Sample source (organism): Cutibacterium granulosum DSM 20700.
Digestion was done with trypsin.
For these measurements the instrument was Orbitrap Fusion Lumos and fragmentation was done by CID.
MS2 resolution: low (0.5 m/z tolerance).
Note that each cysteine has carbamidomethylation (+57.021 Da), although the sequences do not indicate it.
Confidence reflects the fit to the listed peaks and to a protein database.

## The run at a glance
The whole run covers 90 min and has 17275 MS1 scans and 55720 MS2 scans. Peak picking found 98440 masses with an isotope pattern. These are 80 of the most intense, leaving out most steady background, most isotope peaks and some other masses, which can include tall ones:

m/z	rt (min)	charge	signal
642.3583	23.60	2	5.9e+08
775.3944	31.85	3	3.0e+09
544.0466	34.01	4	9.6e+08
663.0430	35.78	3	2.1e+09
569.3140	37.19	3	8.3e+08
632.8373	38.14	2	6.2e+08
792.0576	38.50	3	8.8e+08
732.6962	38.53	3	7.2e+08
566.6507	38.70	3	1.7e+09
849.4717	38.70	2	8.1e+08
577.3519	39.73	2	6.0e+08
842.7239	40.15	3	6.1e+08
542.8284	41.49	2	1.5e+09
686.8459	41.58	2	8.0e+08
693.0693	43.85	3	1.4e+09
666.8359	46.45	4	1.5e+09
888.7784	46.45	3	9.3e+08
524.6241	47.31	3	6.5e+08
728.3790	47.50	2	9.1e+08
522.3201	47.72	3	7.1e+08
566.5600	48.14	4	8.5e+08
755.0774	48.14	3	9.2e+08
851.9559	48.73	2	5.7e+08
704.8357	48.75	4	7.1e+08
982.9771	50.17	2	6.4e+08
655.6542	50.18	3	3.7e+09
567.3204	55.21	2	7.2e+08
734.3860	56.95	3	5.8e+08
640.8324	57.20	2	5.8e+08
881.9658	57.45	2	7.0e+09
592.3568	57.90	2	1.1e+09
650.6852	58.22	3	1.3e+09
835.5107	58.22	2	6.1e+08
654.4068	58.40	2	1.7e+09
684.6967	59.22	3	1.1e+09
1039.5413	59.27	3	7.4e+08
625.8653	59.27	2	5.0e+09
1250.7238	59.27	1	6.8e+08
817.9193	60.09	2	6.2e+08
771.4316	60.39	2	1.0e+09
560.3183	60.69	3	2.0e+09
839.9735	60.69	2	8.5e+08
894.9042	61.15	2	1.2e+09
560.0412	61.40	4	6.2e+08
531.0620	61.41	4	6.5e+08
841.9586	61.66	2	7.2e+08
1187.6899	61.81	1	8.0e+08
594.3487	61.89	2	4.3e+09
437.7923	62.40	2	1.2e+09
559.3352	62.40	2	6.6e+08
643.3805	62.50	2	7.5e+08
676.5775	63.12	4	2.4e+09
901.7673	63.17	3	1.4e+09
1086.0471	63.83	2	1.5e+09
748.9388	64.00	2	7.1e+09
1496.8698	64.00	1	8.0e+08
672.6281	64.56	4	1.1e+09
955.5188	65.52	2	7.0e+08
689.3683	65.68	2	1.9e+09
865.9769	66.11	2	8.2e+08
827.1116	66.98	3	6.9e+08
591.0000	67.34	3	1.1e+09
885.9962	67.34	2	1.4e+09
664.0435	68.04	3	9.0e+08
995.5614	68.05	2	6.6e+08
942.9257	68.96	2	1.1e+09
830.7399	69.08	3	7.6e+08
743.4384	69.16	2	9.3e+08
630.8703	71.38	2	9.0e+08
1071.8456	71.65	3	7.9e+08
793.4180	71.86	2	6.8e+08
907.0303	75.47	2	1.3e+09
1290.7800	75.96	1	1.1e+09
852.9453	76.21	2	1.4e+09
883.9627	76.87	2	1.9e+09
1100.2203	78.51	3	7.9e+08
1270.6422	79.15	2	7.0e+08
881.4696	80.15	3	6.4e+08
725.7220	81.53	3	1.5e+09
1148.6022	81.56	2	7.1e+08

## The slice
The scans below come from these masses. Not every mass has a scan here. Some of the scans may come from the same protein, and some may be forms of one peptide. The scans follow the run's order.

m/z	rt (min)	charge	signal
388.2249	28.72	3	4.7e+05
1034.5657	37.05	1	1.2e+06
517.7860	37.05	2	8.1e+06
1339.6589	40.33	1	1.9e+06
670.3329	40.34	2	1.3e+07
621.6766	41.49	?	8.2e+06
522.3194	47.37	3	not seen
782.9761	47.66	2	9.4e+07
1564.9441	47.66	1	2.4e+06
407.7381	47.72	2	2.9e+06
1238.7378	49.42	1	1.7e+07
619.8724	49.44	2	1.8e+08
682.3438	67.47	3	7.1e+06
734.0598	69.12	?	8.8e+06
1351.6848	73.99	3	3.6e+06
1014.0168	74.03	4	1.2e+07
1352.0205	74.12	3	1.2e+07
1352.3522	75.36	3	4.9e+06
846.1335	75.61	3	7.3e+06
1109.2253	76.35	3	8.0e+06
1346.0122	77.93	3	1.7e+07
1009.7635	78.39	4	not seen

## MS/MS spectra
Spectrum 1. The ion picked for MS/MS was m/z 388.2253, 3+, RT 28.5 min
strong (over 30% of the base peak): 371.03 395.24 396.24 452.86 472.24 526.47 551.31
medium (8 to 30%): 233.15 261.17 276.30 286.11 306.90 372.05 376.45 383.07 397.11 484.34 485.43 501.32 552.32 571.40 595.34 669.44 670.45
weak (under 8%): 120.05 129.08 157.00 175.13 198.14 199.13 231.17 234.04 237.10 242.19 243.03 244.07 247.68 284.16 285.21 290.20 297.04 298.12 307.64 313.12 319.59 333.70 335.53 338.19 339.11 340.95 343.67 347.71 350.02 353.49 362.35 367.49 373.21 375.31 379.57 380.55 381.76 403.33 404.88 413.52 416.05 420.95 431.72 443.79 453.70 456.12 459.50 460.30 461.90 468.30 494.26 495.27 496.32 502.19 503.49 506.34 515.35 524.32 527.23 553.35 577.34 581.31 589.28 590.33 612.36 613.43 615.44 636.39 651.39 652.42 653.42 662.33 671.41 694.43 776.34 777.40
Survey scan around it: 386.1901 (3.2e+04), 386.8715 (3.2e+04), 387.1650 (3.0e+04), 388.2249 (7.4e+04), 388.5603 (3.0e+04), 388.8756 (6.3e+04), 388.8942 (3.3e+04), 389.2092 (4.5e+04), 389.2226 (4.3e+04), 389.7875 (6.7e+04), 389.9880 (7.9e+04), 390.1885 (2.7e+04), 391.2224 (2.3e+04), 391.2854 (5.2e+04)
Hits:
1. KLEIQGVGYR | high, 99%
Source protein: Large ribosomal subunit protein uL6 (rplF, U1G9S0)
Peak identities:
| m/z | ion |
|---|---|
| 175.13 | y_1 |
| 338.19 | y_2 |
| 395.24 | y_3 |
| 494.26 | y_4 |
| 551.31 | y_5 |
| 276.30 | y_5++ |
| 242.19 | b_2 |
| 484.34 | b_4 |
| 612.36 | b_5 |
| 306.90 | b_5++ |
| 669.44 | b_6 |
| 595.34 | b_5-NH3 |
| 396.24 | y_3 M+1 |
| 485.43 | b_4 M+1 |

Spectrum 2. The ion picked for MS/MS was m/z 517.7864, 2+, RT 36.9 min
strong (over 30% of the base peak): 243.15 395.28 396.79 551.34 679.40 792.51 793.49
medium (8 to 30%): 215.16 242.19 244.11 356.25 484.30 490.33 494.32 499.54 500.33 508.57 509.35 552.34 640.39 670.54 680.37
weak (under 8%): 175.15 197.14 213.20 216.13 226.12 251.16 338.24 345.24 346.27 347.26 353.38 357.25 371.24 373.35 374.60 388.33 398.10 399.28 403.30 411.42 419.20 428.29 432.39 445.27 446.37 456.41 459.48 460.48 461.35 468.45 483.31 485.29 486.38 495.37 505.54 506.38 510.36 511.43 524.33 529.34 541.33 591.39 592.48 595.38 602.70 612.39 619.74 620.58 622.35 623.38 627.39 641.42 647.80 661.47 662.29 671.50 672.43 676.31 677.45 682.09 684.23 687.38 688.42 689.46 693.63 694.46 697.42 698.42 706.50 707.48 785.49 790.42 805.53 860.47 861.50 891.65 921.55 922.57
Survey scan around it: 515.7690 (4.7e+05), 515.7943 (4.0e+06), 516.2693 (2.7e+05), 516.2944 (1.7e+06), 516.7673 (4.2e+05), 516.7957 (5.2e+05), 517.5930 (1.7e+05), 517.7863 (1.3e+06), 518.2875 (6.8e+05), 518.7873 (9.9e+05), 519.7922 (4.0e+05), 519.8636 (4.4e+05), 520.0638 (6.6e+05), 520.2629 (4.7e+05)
Against scan 1, the neutral mass is about 128.10 Da lighter. The peaks in common include that scan's y_1, y_3, y_4 and y_5. Moved by the same mass: scan 1's b_4 to 356.25 (b_3 here), b_5 to 484.30 (b_4 here), b_6 to 541.33 (b_5 here).
Hits:
1. LEIQGVGYR | high, 99%
Source protein: Large ribosomal subunit protein uL6 (rplF, U1G9S0)
Peak identities:
| m/z | ion |
|---|---|
| 175.15 | y_1 |
| 395.28 | y_3 |
| 494.32 | y_4 |
| 551.34 | y_5 |
| 679.40 | y_6 |
| 792.51 | y_7 |
| 396.79 | y_7++ |
| 921.55 | y_8 |
| 243.15 | b_2 |
| 356.25 | b_3 |
| 484.30 | b_4 |
| 541.33 | b_5 |
| 640.39 | b_6 |
| 697.42 | b_7 |
| 860.47 | b_8 |
| 524.33 | b_5-NH3 |
| 623.38 | b_6-NH3 |
| 215.16 | a_2 |
| 357.25 | b_3 M+1 |
| 485.29 | b_4 M+1 |
| 552.34 | y_5 M+1 |
| 641.42 | b_6 M+1 |
| 793.49 | y_7 M+1 |
| 861.50 | b_8 M+1 |
| 922.57 | y_8 M+1 |

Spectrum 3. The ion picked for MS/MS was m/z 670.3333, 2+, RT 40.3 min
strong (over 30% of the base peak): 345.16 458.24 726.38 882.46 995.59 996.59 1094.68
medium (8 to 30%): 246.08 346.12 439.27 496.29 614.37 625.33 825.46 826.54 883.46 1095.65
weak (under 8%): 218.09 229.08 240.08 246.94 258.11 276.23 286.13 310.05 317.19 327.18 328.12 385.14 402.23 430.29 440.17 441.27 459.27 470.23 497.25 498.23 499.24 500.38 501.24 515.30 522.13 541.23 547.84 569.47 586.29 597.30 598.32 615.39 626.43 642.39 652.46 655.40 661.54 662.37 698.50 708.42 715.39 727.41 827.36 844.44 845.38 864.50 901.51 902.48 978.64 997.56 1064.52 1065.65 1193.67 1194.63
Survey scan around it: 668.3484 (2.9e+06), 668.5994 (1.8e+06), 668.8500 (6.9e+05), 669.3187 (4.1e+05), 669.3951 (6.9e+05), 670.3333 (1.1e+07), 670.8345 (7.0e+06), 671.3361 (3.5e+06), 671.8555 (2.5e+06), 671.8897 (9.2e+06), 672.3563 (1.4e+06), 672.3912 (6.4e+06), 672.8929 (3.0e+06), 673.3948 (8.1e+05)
Hits:
1. NMVIGVTEGYEK | high, 99%
Source protein: Large ribosomal subunit protein uL6 (rplF, U1G9S0)
Peak identities:
| m/z | ion |
|---|---|
| 276.23 | y_2 |
| 439.27 | y_3 |
| 496.29 | y_4 |
| 625.33 | y_5 |
| 726.38 | y_6 |
| 825.46 | y_7 |
| 882.46 | y_8 |
| 995.59 | y_9 |
| 1094.68 | y_10 |
| 246.08 | b_2 |
| 345.16 | b_3 |
| 458.24 | b_4 |
| 515.30 | b_5 |
| 614.37 | b_6 |
| 715.39 | b_7 |
| 844.44 | b_8 |
| 901.51 | b_9 |
| 1064.52 | b_10 |
| 1193.67 | b_11 |
| 708.42 | y_6-H2O |
| 229.08 | b_2-NH3 |
| 327.18 | b_3-H2O |
| 328.12 | b_3-NH3 |
| 441.27 | b_4-NH3 |
| 498.23 | b_5-NH3 |
| 597.30 | b_6-NH3 |
| 218.09 | a_2 |
| 317.19 | a_3 |
| 661.54 | parent-H2O++ |
| 440.17 | y_3 M+1 |
| 459.27 | b_4 M+1 |
| 499.24 | b_5-NH3 M+1 |
| 598.32 | b_6-NH3 M+1 |
| 615.39 | b_6 M+1 |
| 626.43 | y_5 M+1 |
| 727.41 | y_6 M+1 |
| 845.38 | b_8 M+1 |
| 902.48 | b_9 M+1 |
| 996.59 | y_9 M+1 |
| 1065.65 | b_10 M+1 |
| 1095.65 | y_10 M+1 |
| 1194.63 | b_11 M+1 |

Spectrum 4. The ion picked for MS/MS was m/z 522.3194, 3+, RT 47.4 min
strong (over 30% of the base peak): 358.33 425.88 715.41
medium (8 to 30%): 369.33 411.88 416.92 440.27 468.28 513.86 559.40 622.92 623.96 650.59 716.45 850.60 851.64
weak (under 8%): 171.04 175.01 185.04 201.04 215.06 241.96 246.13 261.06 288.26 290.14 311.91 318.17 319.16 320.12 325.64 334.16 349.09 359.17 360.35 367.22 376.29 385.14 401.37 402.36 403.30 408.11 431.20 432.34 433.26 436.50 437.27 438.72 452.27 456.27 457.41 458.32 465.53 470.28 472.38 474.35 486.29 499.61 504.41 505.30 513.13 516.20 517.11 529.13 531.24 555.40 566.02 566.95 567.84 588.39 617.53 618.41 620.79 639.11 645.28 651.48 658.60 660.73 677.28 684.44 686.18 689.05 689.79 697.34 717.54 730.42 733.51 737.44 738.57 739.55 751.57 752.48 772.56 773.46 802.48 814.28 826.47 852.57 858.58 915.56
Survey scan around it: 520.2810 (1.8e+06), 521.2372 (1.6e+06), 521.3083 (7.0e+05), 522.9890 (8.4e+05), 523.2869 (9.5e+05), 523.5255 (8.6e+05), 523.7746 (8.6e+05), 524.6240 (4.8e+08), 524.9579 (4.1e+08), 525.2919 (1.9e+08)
Hits:
1. IGRLPITVPSGVEVK | high, 99%
Source protein: Large ribosomal subunit protein uL6 (rplF, U1G9S0)
Peak identities:
| m/z | ion |
|---|---|
| 246.13 | y_2 |
| 531.24 | y_5 |
| 618.41 | y_6 |
| 715.41 | y_7 |
| 358.33 | y_7++ |
| 915.56 | y_9 |
| 440.27 | b_4 |
| 650.59 | b_6 |
| 751.57 | b_7 |
| 850.60 | b_8 |
| 425.88 | b_8++ |
| 416.92 | b_8-H2O++ |
| 716.45 | y_7 M+1 |
| 752.48 | b_7 M+1 |
| 851.64 | b_8 M+1 |

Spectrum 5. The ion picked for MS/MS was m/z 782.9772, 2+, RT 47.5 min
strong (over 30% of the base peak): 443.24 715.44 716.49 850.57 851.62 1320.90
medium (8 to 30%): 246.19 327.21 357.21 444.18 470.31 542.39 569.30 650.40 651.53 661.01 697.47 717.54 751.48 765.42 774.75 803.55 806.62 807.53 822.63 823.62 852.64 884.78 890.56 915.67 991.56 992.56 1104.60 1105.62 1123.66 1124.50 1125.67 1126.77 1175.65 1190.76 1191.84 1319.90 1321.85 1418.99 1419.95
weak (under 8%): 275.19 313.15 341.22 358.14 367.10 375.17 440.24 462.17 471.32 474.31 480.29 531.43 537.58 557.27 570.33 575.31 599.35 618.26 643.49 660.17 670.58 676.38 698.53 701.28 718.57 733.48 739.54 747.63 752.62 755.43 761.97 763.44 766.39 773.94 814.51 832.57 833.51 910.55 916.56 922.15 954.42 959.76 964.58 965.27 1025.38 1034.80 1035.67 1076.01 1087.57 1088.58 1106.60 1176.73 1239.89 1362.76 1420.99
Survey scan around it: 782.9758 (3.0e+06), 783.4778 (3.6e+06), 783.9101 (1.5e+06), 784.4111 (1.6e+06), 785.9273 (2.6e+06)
Same neutral mass as scan 4, in a different charge state and at about the same time. Shared peaks include scan 4's b_6, b_7, b_8, y_2, y_5, y_6, y_7 and y_9.
Hits:
1. IGRLPITVPSGVEVK | high, 99%
Source protein: Large ribosomal subunit protein uL6 (rplF, U1G9S0)
Peak identities:
| m/z | ion |
|---|---|
| 246.19 | y_2 |
| 375.17 | y_3 |
| 474.31 | y_4 |
| 531.43 | y_5 |
| 618.26 | y_6 |
| 715.44 | y_7 |
| 814.51 | y_8 |
| 915.67 | y_9 |
| 1125.67 | y_11 |
| 327.21 | b_3 |
| 440.24 | b_4 |
| 650.40 | b_6 |
| 751.48 | b_7 |
| 850.57 | b_8 |
| 1190.76 | b_12 |
| 1319.90 | b_13 |
| 1418.99 | b_14 |
| 357.21 | y_3-H2O |
| 733.48 | b_7-H2O |
| 832.57 | b_8-H2O |
| 833.51 | b_8-NH3 |
| 773.94 | parent-H2O++ |
| 716.49 | y_7 M+1 |
| 752.62 | b_7 M+1 |
| 851.62 | b_8 M+1 |
| 916.56 | y_9 M+1 |
| 1126.77 | y_11 M+1 |

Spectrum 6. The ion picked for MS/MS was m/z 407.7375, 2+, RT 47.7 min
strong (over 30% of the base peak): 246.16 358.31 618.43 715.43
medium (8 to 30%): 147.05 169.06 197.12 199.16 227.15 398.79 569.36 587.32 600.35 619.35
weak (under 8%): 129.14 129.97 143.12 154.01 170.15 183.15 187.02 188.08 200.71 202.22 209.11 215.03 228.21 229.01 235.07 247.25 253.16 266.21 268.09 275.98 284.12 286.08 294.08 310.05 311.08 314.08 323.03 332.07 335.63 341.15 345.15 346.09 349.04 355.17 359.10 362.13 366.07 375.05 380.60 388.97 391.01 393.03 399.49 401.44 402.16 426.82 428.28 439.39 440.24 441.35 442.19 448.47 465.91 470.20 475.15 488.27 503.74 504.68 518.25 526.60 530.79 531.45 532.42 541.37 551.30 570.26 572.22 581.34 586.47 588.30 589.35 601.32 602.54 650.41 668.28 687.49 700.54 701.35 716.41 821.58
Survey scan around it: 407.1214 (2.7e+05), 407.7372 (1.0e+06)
Relative to scan 4, this peptide measures about 750.48 Da lighter. The peaks in common include scan 4's y_2, y_5, y_6, y_7 and y_7++.
Hits:
1. VPSGVEVK | high, 99%
Source protein: Large ribosomal subunit protein uL6 (rplF, U1G9S0)
Peak identities:
| m/z | ion |
|---|---|
| 147.05 | y_1 |
| 246.16 | y_2 |
| 531.45 | y_5 |
| 618.43 | y_6 |
| 715.43 | y_7 |
| 358.31 | y_7++ |
| 197.12 | b_2 |
| 284.12 | b_3 |
| 341.15 | b_4 |
| 569.36 | b_6 |
| 600.35 | y_6-H2O |
| 551.30 | b_6-H2O |
| 169.06 | a_2 |
| 398.79 | parent-H2O++ |
| 532.42 | y_5 M+1 |
| 570.26 | b_6 M+1 |
| 619.35 | y_6 M+1 |
| 716.41 | y_7 M+1 |

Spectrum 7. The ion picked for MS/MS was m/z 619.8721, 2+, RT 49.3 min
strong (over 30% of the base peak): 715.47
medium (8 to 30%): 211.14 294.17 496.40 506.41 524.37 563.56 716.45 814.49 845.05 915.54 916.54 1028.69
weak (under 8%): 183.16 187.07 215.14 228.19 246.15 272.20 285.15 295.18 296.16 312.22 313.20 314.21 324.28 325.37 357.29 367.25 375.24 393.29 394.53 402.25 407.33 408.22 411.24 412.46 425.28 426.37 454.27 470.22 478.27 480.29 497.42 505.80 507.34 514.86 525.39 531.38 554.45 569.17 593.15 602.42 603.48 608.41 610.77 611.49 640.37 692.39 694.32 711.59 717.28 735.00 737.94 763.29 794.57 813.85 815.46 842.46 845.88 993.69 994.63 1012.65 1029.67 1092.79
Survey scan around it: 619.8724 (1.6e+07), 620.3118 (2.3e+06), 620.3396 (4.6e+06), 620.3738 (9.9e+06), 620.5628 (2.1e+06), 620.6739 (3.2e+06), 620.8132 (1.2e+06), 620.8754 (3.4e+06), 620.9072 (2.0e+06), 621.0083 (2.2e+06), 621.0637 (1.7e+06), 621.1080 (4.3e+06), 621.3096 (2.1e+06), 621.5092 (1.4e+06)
Relative to scan 4, the neutral mass is about 326.21 Da lighter. The peaks in common include scan 4's y_2, y_7 and y_9. Shifted by that mass: scan 4's b_6 to 324.28 (b_3 here), b_7 to 425.28 (b_4 here), b_8 to 524.37 (b_5 here).
Hits:
1. LPITVPSGVEVK | high, 99%
Source protein: Large ribosomal subunit protein uL6 (rplF, U1G9S0)
Peak identities:
| m/z | ion |
|---|---|
| 246.15 | y_2 |
| 715.47 | y_7 |
| 814.49 | y_8 |
| 915.54 | y_9 |
| 1028.69 | y_10 |
| 514.86 | y_10++ |
| 563.56 | y_11++ |
| 211.14 | b_2 |
| 324.28 | b_3 |
| 425.28 | b_4 |
| 524.37 | b_5 |
| 993.69 | b_10 |
| 357.29 | y_3-H2O |
| 407.33 | b_4-H2O |
| 506.41 | b_5-H2O |
| 183.16 | a_2 |
| 296.16 | a_3 |
| 496.40 | a_5 |
| 408.22 | b_4-H2O M+1 |
| 426.37 | b_4 M+1 |
| 525.39 | b_5 M+1 |
| 716.45 | y_7 M+1 |
| 815.46 | y_8 M+1 |
| 916.54 | y_9 M+1 |
| 994.63 | b_10 M+1 |
| 1029.67 | y_10 M+1 |

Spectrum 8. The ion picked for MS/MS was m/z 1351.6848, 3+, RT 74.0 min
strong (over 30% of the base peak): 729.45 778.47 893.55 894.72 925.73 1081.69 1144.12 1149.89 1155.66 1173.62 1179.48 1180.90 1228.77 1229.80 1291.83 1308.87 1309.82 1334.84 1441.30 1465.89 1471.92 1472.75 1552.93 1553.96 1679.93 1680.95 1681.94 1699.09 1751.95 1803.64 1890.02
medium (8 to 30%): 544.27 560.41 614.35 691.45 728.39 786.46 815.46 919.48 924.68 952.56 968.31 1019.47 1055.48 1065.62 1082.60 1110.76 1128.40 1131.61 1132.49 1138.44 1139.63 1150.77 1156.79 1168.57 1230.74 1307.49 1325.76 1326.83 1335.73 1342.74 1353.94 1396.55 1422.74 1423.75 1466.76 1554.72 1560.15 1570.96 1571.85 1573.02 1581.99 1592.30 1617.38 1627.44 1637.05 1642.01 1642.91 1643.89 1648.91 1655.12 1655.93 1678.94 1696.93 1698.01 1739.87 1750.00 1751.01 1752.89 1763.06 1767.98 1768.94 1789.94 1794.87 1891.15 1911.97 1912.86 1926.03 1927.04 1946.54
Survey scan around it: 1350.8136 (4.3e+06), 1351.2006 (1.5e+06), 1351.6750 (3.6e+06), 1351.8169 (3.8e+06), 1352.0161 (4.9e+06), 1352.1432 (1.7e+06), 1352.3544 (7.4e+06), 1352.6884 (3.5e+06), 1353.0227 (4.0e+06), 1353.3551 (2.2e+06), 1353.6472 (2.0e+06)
Hits:
1. QLEFNLGFSHPVIVDAPEGITFAVENPTHFSVQGIDK | fairly high, 90%
Source protein: Large ribosomal subunit protein uL6 (rplF, U1G9S0)
Peak identities:
| m/z | ion |
|---|---|
| 560.41 | y_5 |
| 893.55 | y_8 |
| 1131.61 | y_10 |
| 1228.77 | y_11 |
| 1342.74 | y_12 |
| 1471.92 | y_13 |
| 1570.96 | y_14 |
| 1642.01 | y_15 |
| 1890.02 | y_17 |
| 1552.93 | y_29++ |
| 1655.12 | y_31++ |
| 1173.62 | b_10 |
| 1581.99 | b_14 |
| 1696.93 | b_15 |
| 1767.98 | b_16 |
| 1291.83 | b_24++ |
| 1698.01 | b_31++ |
| 729.45 | y_7-NH3 |
| 1325.76 | y_12-NH3 |
| 614.35 | b_5-H2O |
| 1155.66 | b_10-H2O |
| 1678.94 | b_15-H2O |
| 1679.93 | b_15-NH3 |
| 1750.00 | b_16-H2O |
| 1571.85 | b_29-H2O++ |
| 728.39 | b_6-NH3 or y_7-H2O |
| 1179.48 | y_22++ or y_33+++ |
| 1132.49 | y_10 M+1 |
| 1156.79 | b_10-H2O M+1 |
| 1326.83 | y_12-NH3 M+1 |
| 1680.95 | b_15-NH3 M+1 |
| 1768.94 | b_16 M+1 |
| 1891.15 | y_17 M+1 |

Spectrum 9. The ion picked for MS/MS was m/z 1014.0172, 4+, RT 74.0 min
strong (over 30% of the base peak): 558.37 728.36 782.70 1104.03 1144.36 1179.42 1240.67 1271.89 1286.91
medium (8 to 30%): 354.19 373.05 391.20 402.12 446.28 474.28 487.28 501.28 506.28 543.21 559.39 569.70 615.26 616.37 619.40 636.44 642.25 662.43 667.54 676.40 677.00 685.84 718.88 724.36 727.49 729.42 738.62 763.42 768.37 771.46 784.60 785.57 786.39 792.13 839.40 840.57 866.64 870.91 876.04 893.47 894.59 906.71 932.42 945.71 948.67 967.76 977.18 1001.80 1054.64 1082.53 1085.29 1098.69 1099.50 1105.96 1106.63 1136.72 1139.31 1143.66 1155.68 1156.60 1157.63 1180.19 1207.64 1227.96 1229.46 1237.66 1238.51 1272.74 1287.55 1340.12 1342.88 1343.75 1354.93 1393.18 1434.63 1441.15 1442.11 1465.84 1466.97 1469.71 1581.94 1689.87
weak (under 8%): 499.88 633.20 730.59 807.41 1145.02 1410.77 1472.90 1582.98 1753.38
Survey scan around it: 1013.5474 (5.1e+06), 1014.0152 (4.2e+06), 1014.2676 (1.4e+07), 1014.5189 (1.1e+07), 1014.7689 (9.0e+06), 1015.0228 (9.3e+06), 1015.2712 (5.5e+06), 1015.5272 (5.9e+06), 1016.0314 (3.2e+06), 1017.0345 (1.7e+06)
Hits:
1. QLEFNLGFSHPVIVDAPEGITFAVENPTHFSVQGIDK | fairly high, 90%
Source protein: Large ribosomal subunit protein uL6 (rplF, U1G9S0)
Peak identities:
| m/z | ion |
|---|---|
| 893.47 | y_8 |
| 945.71 | y_17++ |
| 1143.66 | y_21++ |
| 1441.15 | y_27++ |
| 1104.03 | y_31+++ |
| 1581.94 | b_14 |
| 1082.53 | b_20++ |
| 354.19 | b_3-NH3 |
| 501.28 | b_4-NH3 |
| 932.42 | b_8-NH3 |
| 1465.84 | b_13-NH3 |
| 615.26 | b_5-NH3 or y_11++ |
| 728.36 | b_6-NH3 or y_7-H2O |
| 1179.42 | y_22++ or y_33+++ |
| 1342.88 | y_25++ or y_12 |
| 1466.97 | b_13-NH3 M+1 |
| 1582.98 | b_14 M+1 |

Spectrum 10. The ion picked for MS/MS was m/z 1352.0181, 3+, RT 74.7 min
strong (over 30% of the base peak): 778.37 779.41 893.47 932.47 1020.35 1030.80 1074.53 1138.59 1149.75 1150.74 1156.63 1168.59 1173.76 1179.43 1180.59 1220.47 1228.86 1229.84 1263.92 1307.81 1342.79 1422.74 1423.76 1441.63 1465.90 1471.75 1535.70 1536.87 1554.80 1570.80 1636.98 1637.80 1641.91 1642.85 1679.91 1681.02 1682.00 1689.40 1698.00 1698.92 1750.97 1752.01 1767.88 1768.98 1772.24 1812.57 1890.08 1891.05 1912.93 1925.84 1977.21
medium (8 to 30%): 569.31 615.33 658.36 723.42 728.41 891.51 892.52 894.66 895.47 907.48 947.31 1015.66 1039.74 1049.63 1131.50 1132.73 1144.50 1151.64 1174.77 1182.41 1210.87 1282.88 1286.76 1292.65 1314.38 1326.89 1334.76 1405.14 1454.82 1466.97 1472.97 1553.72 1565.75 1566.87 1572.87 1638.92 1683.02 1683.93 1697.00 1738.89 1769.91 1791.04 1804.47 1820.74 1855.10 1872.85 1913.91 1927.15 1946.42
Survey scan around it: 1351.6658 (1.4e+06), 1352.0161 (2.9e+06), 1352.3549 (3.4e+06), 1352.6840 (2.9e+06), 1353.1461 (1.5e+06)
Hits:
1. QLEFNLGFSHPVIVDAPEGITFAVEN(deam)PTHFSVQGIDK | low, 45%
2. QLEFNLGFSHPVIVDAPEGITFAVENPTHFSVQ(deam)GIDK | very low, 15%
3. something unlisted | low, 40%
The doubt is over which residue is modified.
Source protein: Large ribosomal subunit protein uL6 (rplF, U1G9S0), if the peptide is right
Peak identities for the leading candidate:
| m/z | ion |
|---|---|
| 893.47 | y_8 |
| 1131.50 | y_10 |
| 1144.50 | y_21++ |
| 1179.43 | y_22++ |
| 1286.76 | y_24++ |
| 1441.63 | y_27++ |
| 1768.98 | y_33++ |
| 1697.00 | b_15 |
| 1767.88 | b_16 |
| 1872.85 | y_17-H2O |
| 1282.88 | b_24-H2O++ |
| 1738.89 | b_32-H2O++ |
| 728.41 | b_6-NH3 or y_7-H2O |
| 1030.80 | y_19++ or y_9 |
| 1228.86 | y_11 or y_34+++ |
| 1454.82 | a_13 or y_13-H2O |
| 894.66 | y_8 M+1 |

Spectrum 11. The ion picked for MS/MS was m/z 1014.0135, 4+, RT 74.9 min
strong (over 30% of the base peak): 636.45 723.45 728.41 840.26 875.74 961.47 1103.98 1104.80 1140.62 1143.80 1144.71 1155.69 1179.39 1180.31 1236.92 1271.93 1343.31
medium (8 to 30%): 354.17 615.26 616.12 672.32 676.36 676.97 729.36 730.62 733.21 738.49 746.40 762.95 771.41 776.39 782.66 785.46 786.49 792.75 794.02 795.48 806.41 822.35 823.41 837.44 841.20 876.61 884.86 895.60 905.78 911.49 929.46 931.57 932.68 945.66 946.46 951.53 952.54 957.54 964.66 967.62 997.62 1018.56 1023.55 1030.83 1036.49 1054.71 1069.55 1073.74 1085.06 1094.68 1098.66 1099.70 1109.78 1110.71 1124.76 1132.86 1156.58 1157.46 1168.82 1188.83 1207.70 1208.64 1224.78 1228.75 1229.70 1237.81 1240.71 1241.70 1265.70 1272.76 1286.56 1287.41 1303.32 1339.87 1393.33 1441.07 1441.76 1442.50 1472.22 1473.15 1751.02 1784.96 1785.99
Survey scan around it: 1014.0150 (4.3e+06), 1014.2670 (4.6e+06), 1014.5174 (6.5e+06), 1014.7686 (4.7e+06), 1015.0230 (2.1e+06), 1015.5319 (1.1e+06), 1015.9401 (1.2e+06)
Same precursor as scan 9. Recurring here: scan 9's y_17++, y_21++, y_27++ and y_31+++.
Hits:
1. QLEFNLGFSHPVIVDAPEGITFAVENPTHFSVQGIDK | high, 99%
Source protein: Large ribosomal subunit protein uL6 (rplF, U1G9S0)
Peak identities:
| m/z | ion |
|---|---|
| 746.40 | y_7 |
| 1228.75 | y_11 |
| 945.66 | y_17++ |
| 730.62 | y_20+++ |
| 1143.80 | y_21++ |
| 762.95 | y_21+++ |
| 1236.92 | y_23++ |
| 1286.56 | y_24++ |
| 1441.07 | y_27++ |
| 1103.98 | y_31+++ |
| 1036.49 | b_9 |
| 997.62 | b_18++ |
| 354.17 | b_3-NH3 |
| 1018.56 | b_9-H2O |
| 1155.69 | b_10-H2O |
| 1073.74 | b_20-H2O++ |
| 615.26 | b_5-NH3 or y_11++ |
| 728.41 | b_6-NH3 or y_7-H2O |
| 1030.83 | y_19++ or y_9 |
| 1179.39 | y_22++ or y_33+++ |
| 1156.58 | b_10-H2O M+1 |

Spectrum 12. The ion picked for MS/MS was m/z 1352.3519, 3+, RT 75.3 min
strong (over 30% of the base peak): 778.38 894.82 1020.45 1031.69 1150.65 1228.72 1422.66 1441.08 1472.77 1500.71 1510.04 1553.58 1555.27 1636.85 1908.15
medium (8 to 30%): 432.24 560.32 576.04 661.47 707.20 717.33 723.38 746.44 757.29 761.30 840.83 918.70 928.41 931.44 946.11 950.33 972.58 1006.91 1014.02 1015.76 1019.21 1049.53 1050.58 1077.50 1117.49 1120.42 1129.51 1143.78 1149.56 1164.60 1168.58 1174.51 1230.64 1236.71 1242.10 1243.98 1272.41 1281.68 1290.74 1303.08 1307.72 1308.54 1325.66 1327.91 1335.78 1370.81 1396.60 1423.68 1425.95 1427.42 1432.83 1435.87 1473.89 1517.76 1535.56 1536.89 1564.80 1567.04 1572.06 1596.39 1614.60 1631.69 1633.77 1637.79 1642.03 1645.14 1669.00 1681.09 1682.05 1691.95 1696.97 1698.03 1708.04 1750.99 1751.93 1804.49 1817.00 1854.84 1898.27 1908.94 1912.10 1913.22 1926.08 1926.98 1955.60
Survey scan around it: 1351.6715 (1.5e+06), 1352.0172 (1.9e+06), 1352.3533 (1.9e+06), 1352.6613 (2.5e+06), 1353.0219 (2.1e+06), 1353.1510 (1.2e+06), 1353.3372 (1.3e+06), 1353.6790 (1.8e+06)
Hits:
1. Q(deam)LEFNLGFSHPVIVDAPEGITFAVENPTHFSVQGIDK isolated at M+1 | very low, 25%
2. QLEFN(deam)LGFSHPVIVDAPEGITFAVEN(deam)PTHFSVQGIDK | very low, 20%
3. Q(deam)LEFNLGFSHPVIVDAPEGITFAVEN(deam)PTHFSVQGIDK | very low, 10%
4. QLEFNLGFSHPVIVDAPEGITFAVENPTHFSVQ(deam)GIDK isolated at M+1 | very low, 5%
5. something unlisted | low, 40%
Source protein: Large ribosomal subunit protein uL6 (rplF, U1G9S0), if the peptide is right
Peak identities for the leading candidate:
| m/z | ion |
|---|---|
| 432.24 | y_4 |
| 560.32 | y_5 |
| 1228.72 | y_11 |
| 1143.78 | y_21++ |
| 1236.71 | y_23++ |
| 1441.08 | y_27++ |
| 950.33 | b_8 |
| 1174.51 | b_10 |
| 1370.81 | b_12 |
| 1325.66 | y_12-NH3 |
| 1020.45 | b_9-NH3 |
| 1564.80 | b_14-H2O |
| 1751.93 | b_16-NH3 |
| 746.44 | y_7 or b_6 |

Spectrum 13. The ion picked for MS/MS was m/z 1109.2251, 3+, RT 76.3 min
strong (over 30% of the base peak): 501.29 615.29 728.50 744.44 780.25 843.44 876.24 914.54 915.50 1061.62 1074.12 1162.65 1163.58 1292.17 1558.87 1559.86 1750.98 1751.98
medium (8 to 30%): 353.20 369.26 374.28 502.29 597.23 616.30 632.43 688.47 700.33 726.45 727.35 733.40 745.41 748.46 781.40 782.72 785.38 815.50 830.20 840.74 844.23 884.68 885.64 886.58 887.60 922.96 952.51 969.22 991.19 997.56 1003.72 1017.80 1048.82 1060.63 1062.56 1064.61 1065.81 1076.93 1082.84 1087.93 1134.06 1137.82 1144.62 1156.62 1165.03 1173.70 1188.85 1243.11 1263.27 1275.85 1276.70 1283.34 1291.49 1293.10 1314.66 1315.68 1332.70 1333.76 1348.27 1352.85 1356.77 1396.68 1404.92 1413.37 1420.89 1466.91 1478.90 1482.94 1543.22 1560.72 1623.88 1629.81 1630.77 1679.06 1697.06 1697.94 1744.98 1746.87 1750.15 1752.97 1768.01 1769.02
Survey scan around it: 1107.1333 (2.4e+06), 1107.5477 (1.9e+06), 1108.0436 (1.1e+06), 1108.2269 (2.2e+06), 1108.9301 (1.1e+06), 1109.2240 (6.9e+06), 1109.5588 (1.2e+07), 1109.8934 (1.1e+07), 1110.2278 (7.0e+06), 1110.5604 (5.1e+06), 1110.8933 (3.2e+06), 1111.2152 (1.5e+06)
Relative to scan 11, this peptide measures about 727.37 Da lighter. Recurring here: that scan's b_18++. Moved by the same mass, divided by the ion's charge: that scan's y_11 to 501.29 (y_4 here), y_21++ to 780.25 (y_14++ here).
Hits:
1. QLEFNLGFSHPVIVDAPEGITFAVENPTHF | high, 99%
Source protein: Large ribosomal subunit protein uL6 (rplF, U1G9S0)
Peak identities:
| m/z | ion |
|---|---|
| 501.29 | y_4 |
| 615.29 | y_5 |
| 744.44 | y_6 |
| 843.44 | y_7 |
| 914.54 | y_8 |
| 1061.62 | y_9 |
| 1162.65 | y_10 |
| 1275.85 | y_11 |
| 1332.70 | y_12 |
| 1558.87 | y_14 |
| 780.25 | y_14++ |
| 1629.81 | y_15 |
| 815.50 | y_15++ |
| 1744.98 | y_16 |
| 632.43 | b_5 |
| 1173.70 | b_10 |
| 1482.94 | b_13 |
| 1697.06 | b_15 |
| 1768.01 | b_16 |
| 884.68 | b_16++ |
| 997.56 | b_18++ |
| 1082.84 | b_20++ |
| 1413.37 | b_26++ |
| 726.45 | y_6-H2O |
| 1144.62 | y_10-H2O |
| 1315.68 | y_12-NH3 |
| 728.50 | b_6-NH3 |
| 1156.62 | b_10-NH3 |
| 502.29 | y_4 M+1 |
| 616.30 | y_5 M+1 |
| 915.50 | y_8 M+1 |
| 1062.56 | y_9 M+1 |
| 1163.58 | y_10 M+1 |
| 1276.70 | y_11 M+1 |
| 1559.86 | y_14 M+1 |
| 1630.77 | y_15 M+1 |
| 1697.94 | b_15 M+1 |
| 1769.02 | b_16 M+1 |

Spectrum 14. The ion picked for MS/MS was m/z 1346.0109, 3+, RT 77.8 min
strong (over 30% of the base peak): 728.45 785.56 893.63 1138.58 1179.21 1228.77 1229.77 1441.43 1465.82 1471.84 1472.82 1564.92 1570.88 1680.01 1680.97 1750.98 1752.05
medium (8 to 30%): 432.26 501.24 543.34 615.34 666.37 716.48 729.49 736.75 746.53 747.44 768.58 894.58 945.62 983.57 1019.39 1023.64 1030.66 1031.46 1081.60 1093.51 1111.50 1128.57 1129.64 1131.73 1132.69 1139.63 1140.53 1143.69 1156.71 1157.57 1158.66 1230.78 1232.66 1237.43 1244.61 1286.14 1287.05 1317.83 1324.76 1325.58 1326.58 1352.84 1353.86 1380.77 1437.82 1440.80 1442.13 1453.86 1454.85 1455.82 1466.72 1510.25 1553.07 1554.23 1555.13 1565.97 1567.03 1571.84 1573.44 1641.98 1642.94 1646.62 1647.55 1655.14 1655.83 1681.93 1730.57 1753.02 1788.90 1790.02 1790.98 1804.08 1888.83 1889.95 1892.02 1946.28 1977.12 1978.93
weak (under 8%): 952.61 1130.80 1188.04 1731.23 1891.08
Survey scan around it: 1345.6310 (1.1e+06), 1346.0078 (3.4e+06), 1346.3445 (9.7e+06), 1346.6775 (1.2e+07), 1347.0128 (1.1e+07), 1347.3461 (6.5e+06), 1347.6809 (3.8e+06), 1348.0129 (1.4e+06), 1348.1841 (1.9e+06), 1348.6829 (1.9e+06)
Relative to scan 11, this peptide measures about 17.01 Da lighter. Recurring here: that scan's y_7, y_11, y_17++, y_21++, y_24++ and y_27++.
Hits:
1. (pyro)-QLEFNLGFSHPVIVDAPEGITFAVENPTHFSVQGIDK | high, 99%
Source protein: Large ribosomal subunit protein uL6 (rplF, U1G9S0)
Peak identities:
| m/z | ion |
|---|---|
| 432.26 | y_4 |
| 746.53 | y_7 |
| 893.63 | y_8 |
| 1030.66 | y_9 |
| 1131.73 | y_10 |
| 1228.77 | y_11 |
| 1471.84 | y_13 |
| 1570.88 | y_14 |
| 1641.98 | y_15 |
| 1788.90 | y_16 |
| 1889.95 | y_17 |
| 945.62 | y_17++ |
| 1143.69 | y_21++ |
| 1179.21 | y_22++ |
| 1286.14 | y_24++ |
| 1440.80 | y_27++ |
| 1553.07 | y_29++ |
| 1655.14 | y_31++ |
| 615.34 | b_5 |
| 728.45 | b_6 |
| 785.56 | b_7 |
| 1156.71 | b_10 |
| 1352.84 | b_12 |
| 1465.82 | b_13 |
| 1564.92 | b_14 |
| 1680.01 | b_15 |
| 1750.98 | b_16 |
| 1977.12 | b_18 |
| 543.34 | y_5-NH3 |
| 1138.58 | b_10-H2O |
| 1437.82 | a_13 |
| 1324.76 | y_12-H2O or a_12 |
| 747.44 | y_7 M+1 |
| 894.58 | y_8 M+1 |
| 1031.46 | y_9 M+1 |
| 1157.57 | b_10 M+1 |
| 1229.77 | y_11 M+1 |
| 1353.86 | b_12 M+1 |
| 1466.72 | b_13 M+1 |
| 1472.82 | y_13 M+1 |
| 1565.97 | b_14 M+1 |
| 1571.84 | y_14 M+1 |
| 1680.97 | b_15 M+1 |
| 1752.05 | b_16 M+1 |
| 1891.08 | y_17 M+1 |

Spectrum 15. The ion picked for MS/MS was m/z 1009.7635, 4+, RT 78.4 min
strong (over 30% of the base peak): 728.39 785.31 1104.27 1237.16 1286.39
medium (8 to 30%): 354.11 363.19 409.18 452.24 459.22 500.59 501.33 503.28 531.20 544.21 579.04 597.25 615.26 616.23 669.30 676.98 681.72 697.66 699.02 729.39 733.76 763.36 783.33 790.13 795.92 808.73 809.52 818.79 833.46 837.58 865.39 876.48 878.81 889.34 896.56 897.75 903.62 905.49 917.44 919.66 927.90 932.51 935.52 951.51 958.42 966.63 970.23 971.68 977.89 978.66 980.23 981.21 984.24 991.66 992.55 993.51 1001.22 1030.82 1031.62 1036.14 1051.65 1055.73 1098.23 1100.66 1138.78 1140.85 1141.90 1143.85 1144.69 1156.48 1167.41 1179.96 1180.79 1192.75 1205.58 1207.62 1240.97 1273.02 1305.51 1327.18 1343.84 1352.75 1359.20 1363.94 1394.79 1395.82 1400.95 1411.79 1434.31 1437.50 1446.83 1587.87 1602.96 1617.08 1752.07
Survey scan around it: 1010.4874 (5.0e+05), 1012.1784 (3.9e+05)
Same neutral mass as scan 14, at another charge. The peaks in common include scan 14's b_5, b_6, b_7, b_10, b_12, y_21++ and y_24++.
Hits:
1. (pyro)-QLEFNLGFSHPVIVDAPEGITFAVENPTHFSVQGIDK | fairly high, 90%
Source protein: Large ribosomal subunit protein uL6 (rplF, U1G9S0)
Peak identities:
| m/z | ion |
|---|---|
| 1143.85 | y_21++ |
| 1286.39 | y_24++ |
| 354.11 | b_3 |
| 501.33 | b_4 |
| 615.26 | b_5 |
| 728.39 | b_6 |
| 785.31 | b_7 |
| 932.51 | b_8 |
| 1156.48 | b_10 |
| 579.04 | b_10++ |
| 1352.75 | b_12 |
| 676.98 | b_12++ |
| 1030.82 | y_19++ or y_9 |
| 729.39 | b_6 M+1 |

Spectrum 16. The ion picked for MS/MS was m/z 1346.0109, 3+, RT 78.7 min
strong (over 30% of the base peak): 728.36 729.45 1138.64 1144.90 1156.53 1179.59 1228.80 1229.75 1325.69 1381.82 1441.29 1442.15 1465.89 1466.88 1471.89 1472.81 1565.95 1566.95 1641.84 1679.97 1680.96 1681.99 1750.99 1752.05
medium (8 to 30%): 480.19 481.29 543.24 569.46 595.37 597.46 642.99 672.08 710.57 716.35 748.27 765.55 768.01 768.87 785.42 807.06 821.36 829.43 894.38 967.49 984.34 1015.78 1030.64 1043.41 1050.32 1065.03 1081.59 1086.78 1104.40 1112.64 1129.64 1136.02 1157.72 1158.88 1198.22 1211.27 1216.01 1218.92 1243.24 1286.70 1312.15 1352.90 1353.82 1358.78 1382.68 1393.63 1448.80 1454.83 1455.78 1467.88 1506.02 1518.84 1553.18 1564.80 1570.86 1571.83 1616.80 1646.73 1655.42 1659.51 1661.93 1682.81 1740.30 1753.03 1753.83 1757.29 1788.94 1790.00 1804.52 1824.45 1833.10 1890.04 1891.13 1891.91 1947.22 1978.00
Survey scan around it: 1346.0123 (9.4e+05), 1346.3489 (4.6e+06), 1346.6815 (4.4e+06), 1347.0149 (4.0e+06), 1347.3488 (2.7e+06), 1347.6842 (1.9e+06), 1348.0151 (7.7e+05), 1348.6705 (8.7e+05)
The same precursor as scan 14. The peaks in common include scan 14's b_16, y_11, y_13, y_14, y_15, y_16, y_17 and y_29++.
Hits:
1. (pyro)-QLEFNLGFSHPVIVDAPEGITFAVENPTHFSVQGIDK | high, 99%
Source protein: Large ribosomal subunit protein uL6 (rplF, U1G9S0)
Peak identities:
| m/z | ion |
|---|---|
| 1228.80 | y_11 |
| 672.08 | y_12++ |
| 1471.89 | y_13 |
| 1570.86 | y_14 |
| 1641.84 | y_15 |
| 1788.94 | y_16 |
| 1890.04 | y_17 |
| 1553.18 | y_29++ |
| 728.36 | b_6 |
| 785.42 | b_7 |
| 1156.53 | b_10 |
| 1352.90 | b_12 |
| 1465.89 | b_13 |
| 1564.80 | b_14 |
| 1679.97 | b_15 |
| 1750.99 | b_16 |
| 1198.22 | b_22++ |
| 1454.83 | y_13-NH3 |
| 597.46 | b_5-H2O |
| 1138.64 | b_10-H2O |
| 1448.80 | b_13-NH3 |
| 1661.93 | b_15-H2O |
| 1030.64 | y_9 or y_19++ |
| 1179.59 | y_22++ or y_33+++ |
| 1157.72 | b_10 M+1 |
| 1229.75 | y_11 M+1 |
| 1455.78 | y_13-NH3 M+1 |
| 1466.88 | b_13 M+1 |
| 1571.83 | y_14 M+1 |
| 1790.00 | y_16 M+1 |
| 1891.13 | y_17 M+1 |

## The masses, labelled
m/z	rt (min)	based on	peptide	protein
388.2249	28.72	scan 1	KLEIQGVGYR	rplF
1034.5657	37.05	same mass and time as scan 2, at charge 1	LEIQGVGYR	rplF
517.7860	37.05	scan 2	LEIQGVGYR	rplF
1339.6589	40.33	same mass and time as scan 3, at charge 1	NMVIGVTEGYEK	rplF
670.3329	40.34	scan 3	NMVIGVTEGYEK	rplF
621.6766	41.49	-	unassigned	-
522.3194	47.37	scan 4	IGRLPITVPSGVEVK	rplF
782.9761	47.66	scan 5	IGRLPITVPSGVEVK	rplF
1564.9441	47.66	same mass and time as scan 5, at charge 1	IGRLPITVPSGVEVK	rplF
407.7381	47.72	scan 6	VPSGVEVK	rplF
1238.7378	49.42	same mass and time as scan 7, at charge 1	LPITVPSGVEVK	rplF
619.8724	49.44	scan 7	LPITVPSGVEVK	rplF
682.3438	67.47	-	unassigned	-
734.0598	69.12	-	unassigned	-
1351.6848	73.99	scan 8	QLEFNLGFSHPVIVDAPEGITFAVENPTHFSVQGIDK	rplF
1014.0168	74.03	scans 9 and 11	QLEFNLGFSHPVIVDAPEGITFAVENPTHFSVQGIDK	rplF
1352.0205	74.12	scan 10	QLEFNLGFSHPVIVDAPEGITFAVEN(deam)PTHFSVQGIDK (only a guess)	rplF, if the peptide is right
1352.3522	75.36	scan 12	Q(deam)LEFNLGFSHPVIVDAPEGITFAVENPTHFSVQGIDK isolated at M+1 (only a guess)	rplF, if the peptide is right
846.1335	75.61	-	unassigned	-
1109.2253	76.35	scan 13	QLEFNLGFSHPVIVDAPEGITFAVENPTHF	rplF
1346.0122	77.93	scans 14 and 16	(pyro)-QLEFNLGFSHPVIVDAPEGITFAVENPTHFSVQGIDK	rplF
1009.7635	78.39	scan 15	(pyro)-QLEFNLGFSHPVIVDAPEGITFAVENPTHFSVQGIDK	rplF

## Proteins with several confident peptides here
- Scans 1, 2, 3, 4, 5, 6, 7, 8, 9, 11, 13, 14, 15 and 16: 8 peptides of Large ribosomal subunit protein uL6 (rplF, U1G9S0). These scans cover residues 4-18, 75-96 and 104-140 of its 180 residues. Scans 10 and 12 may belong here too.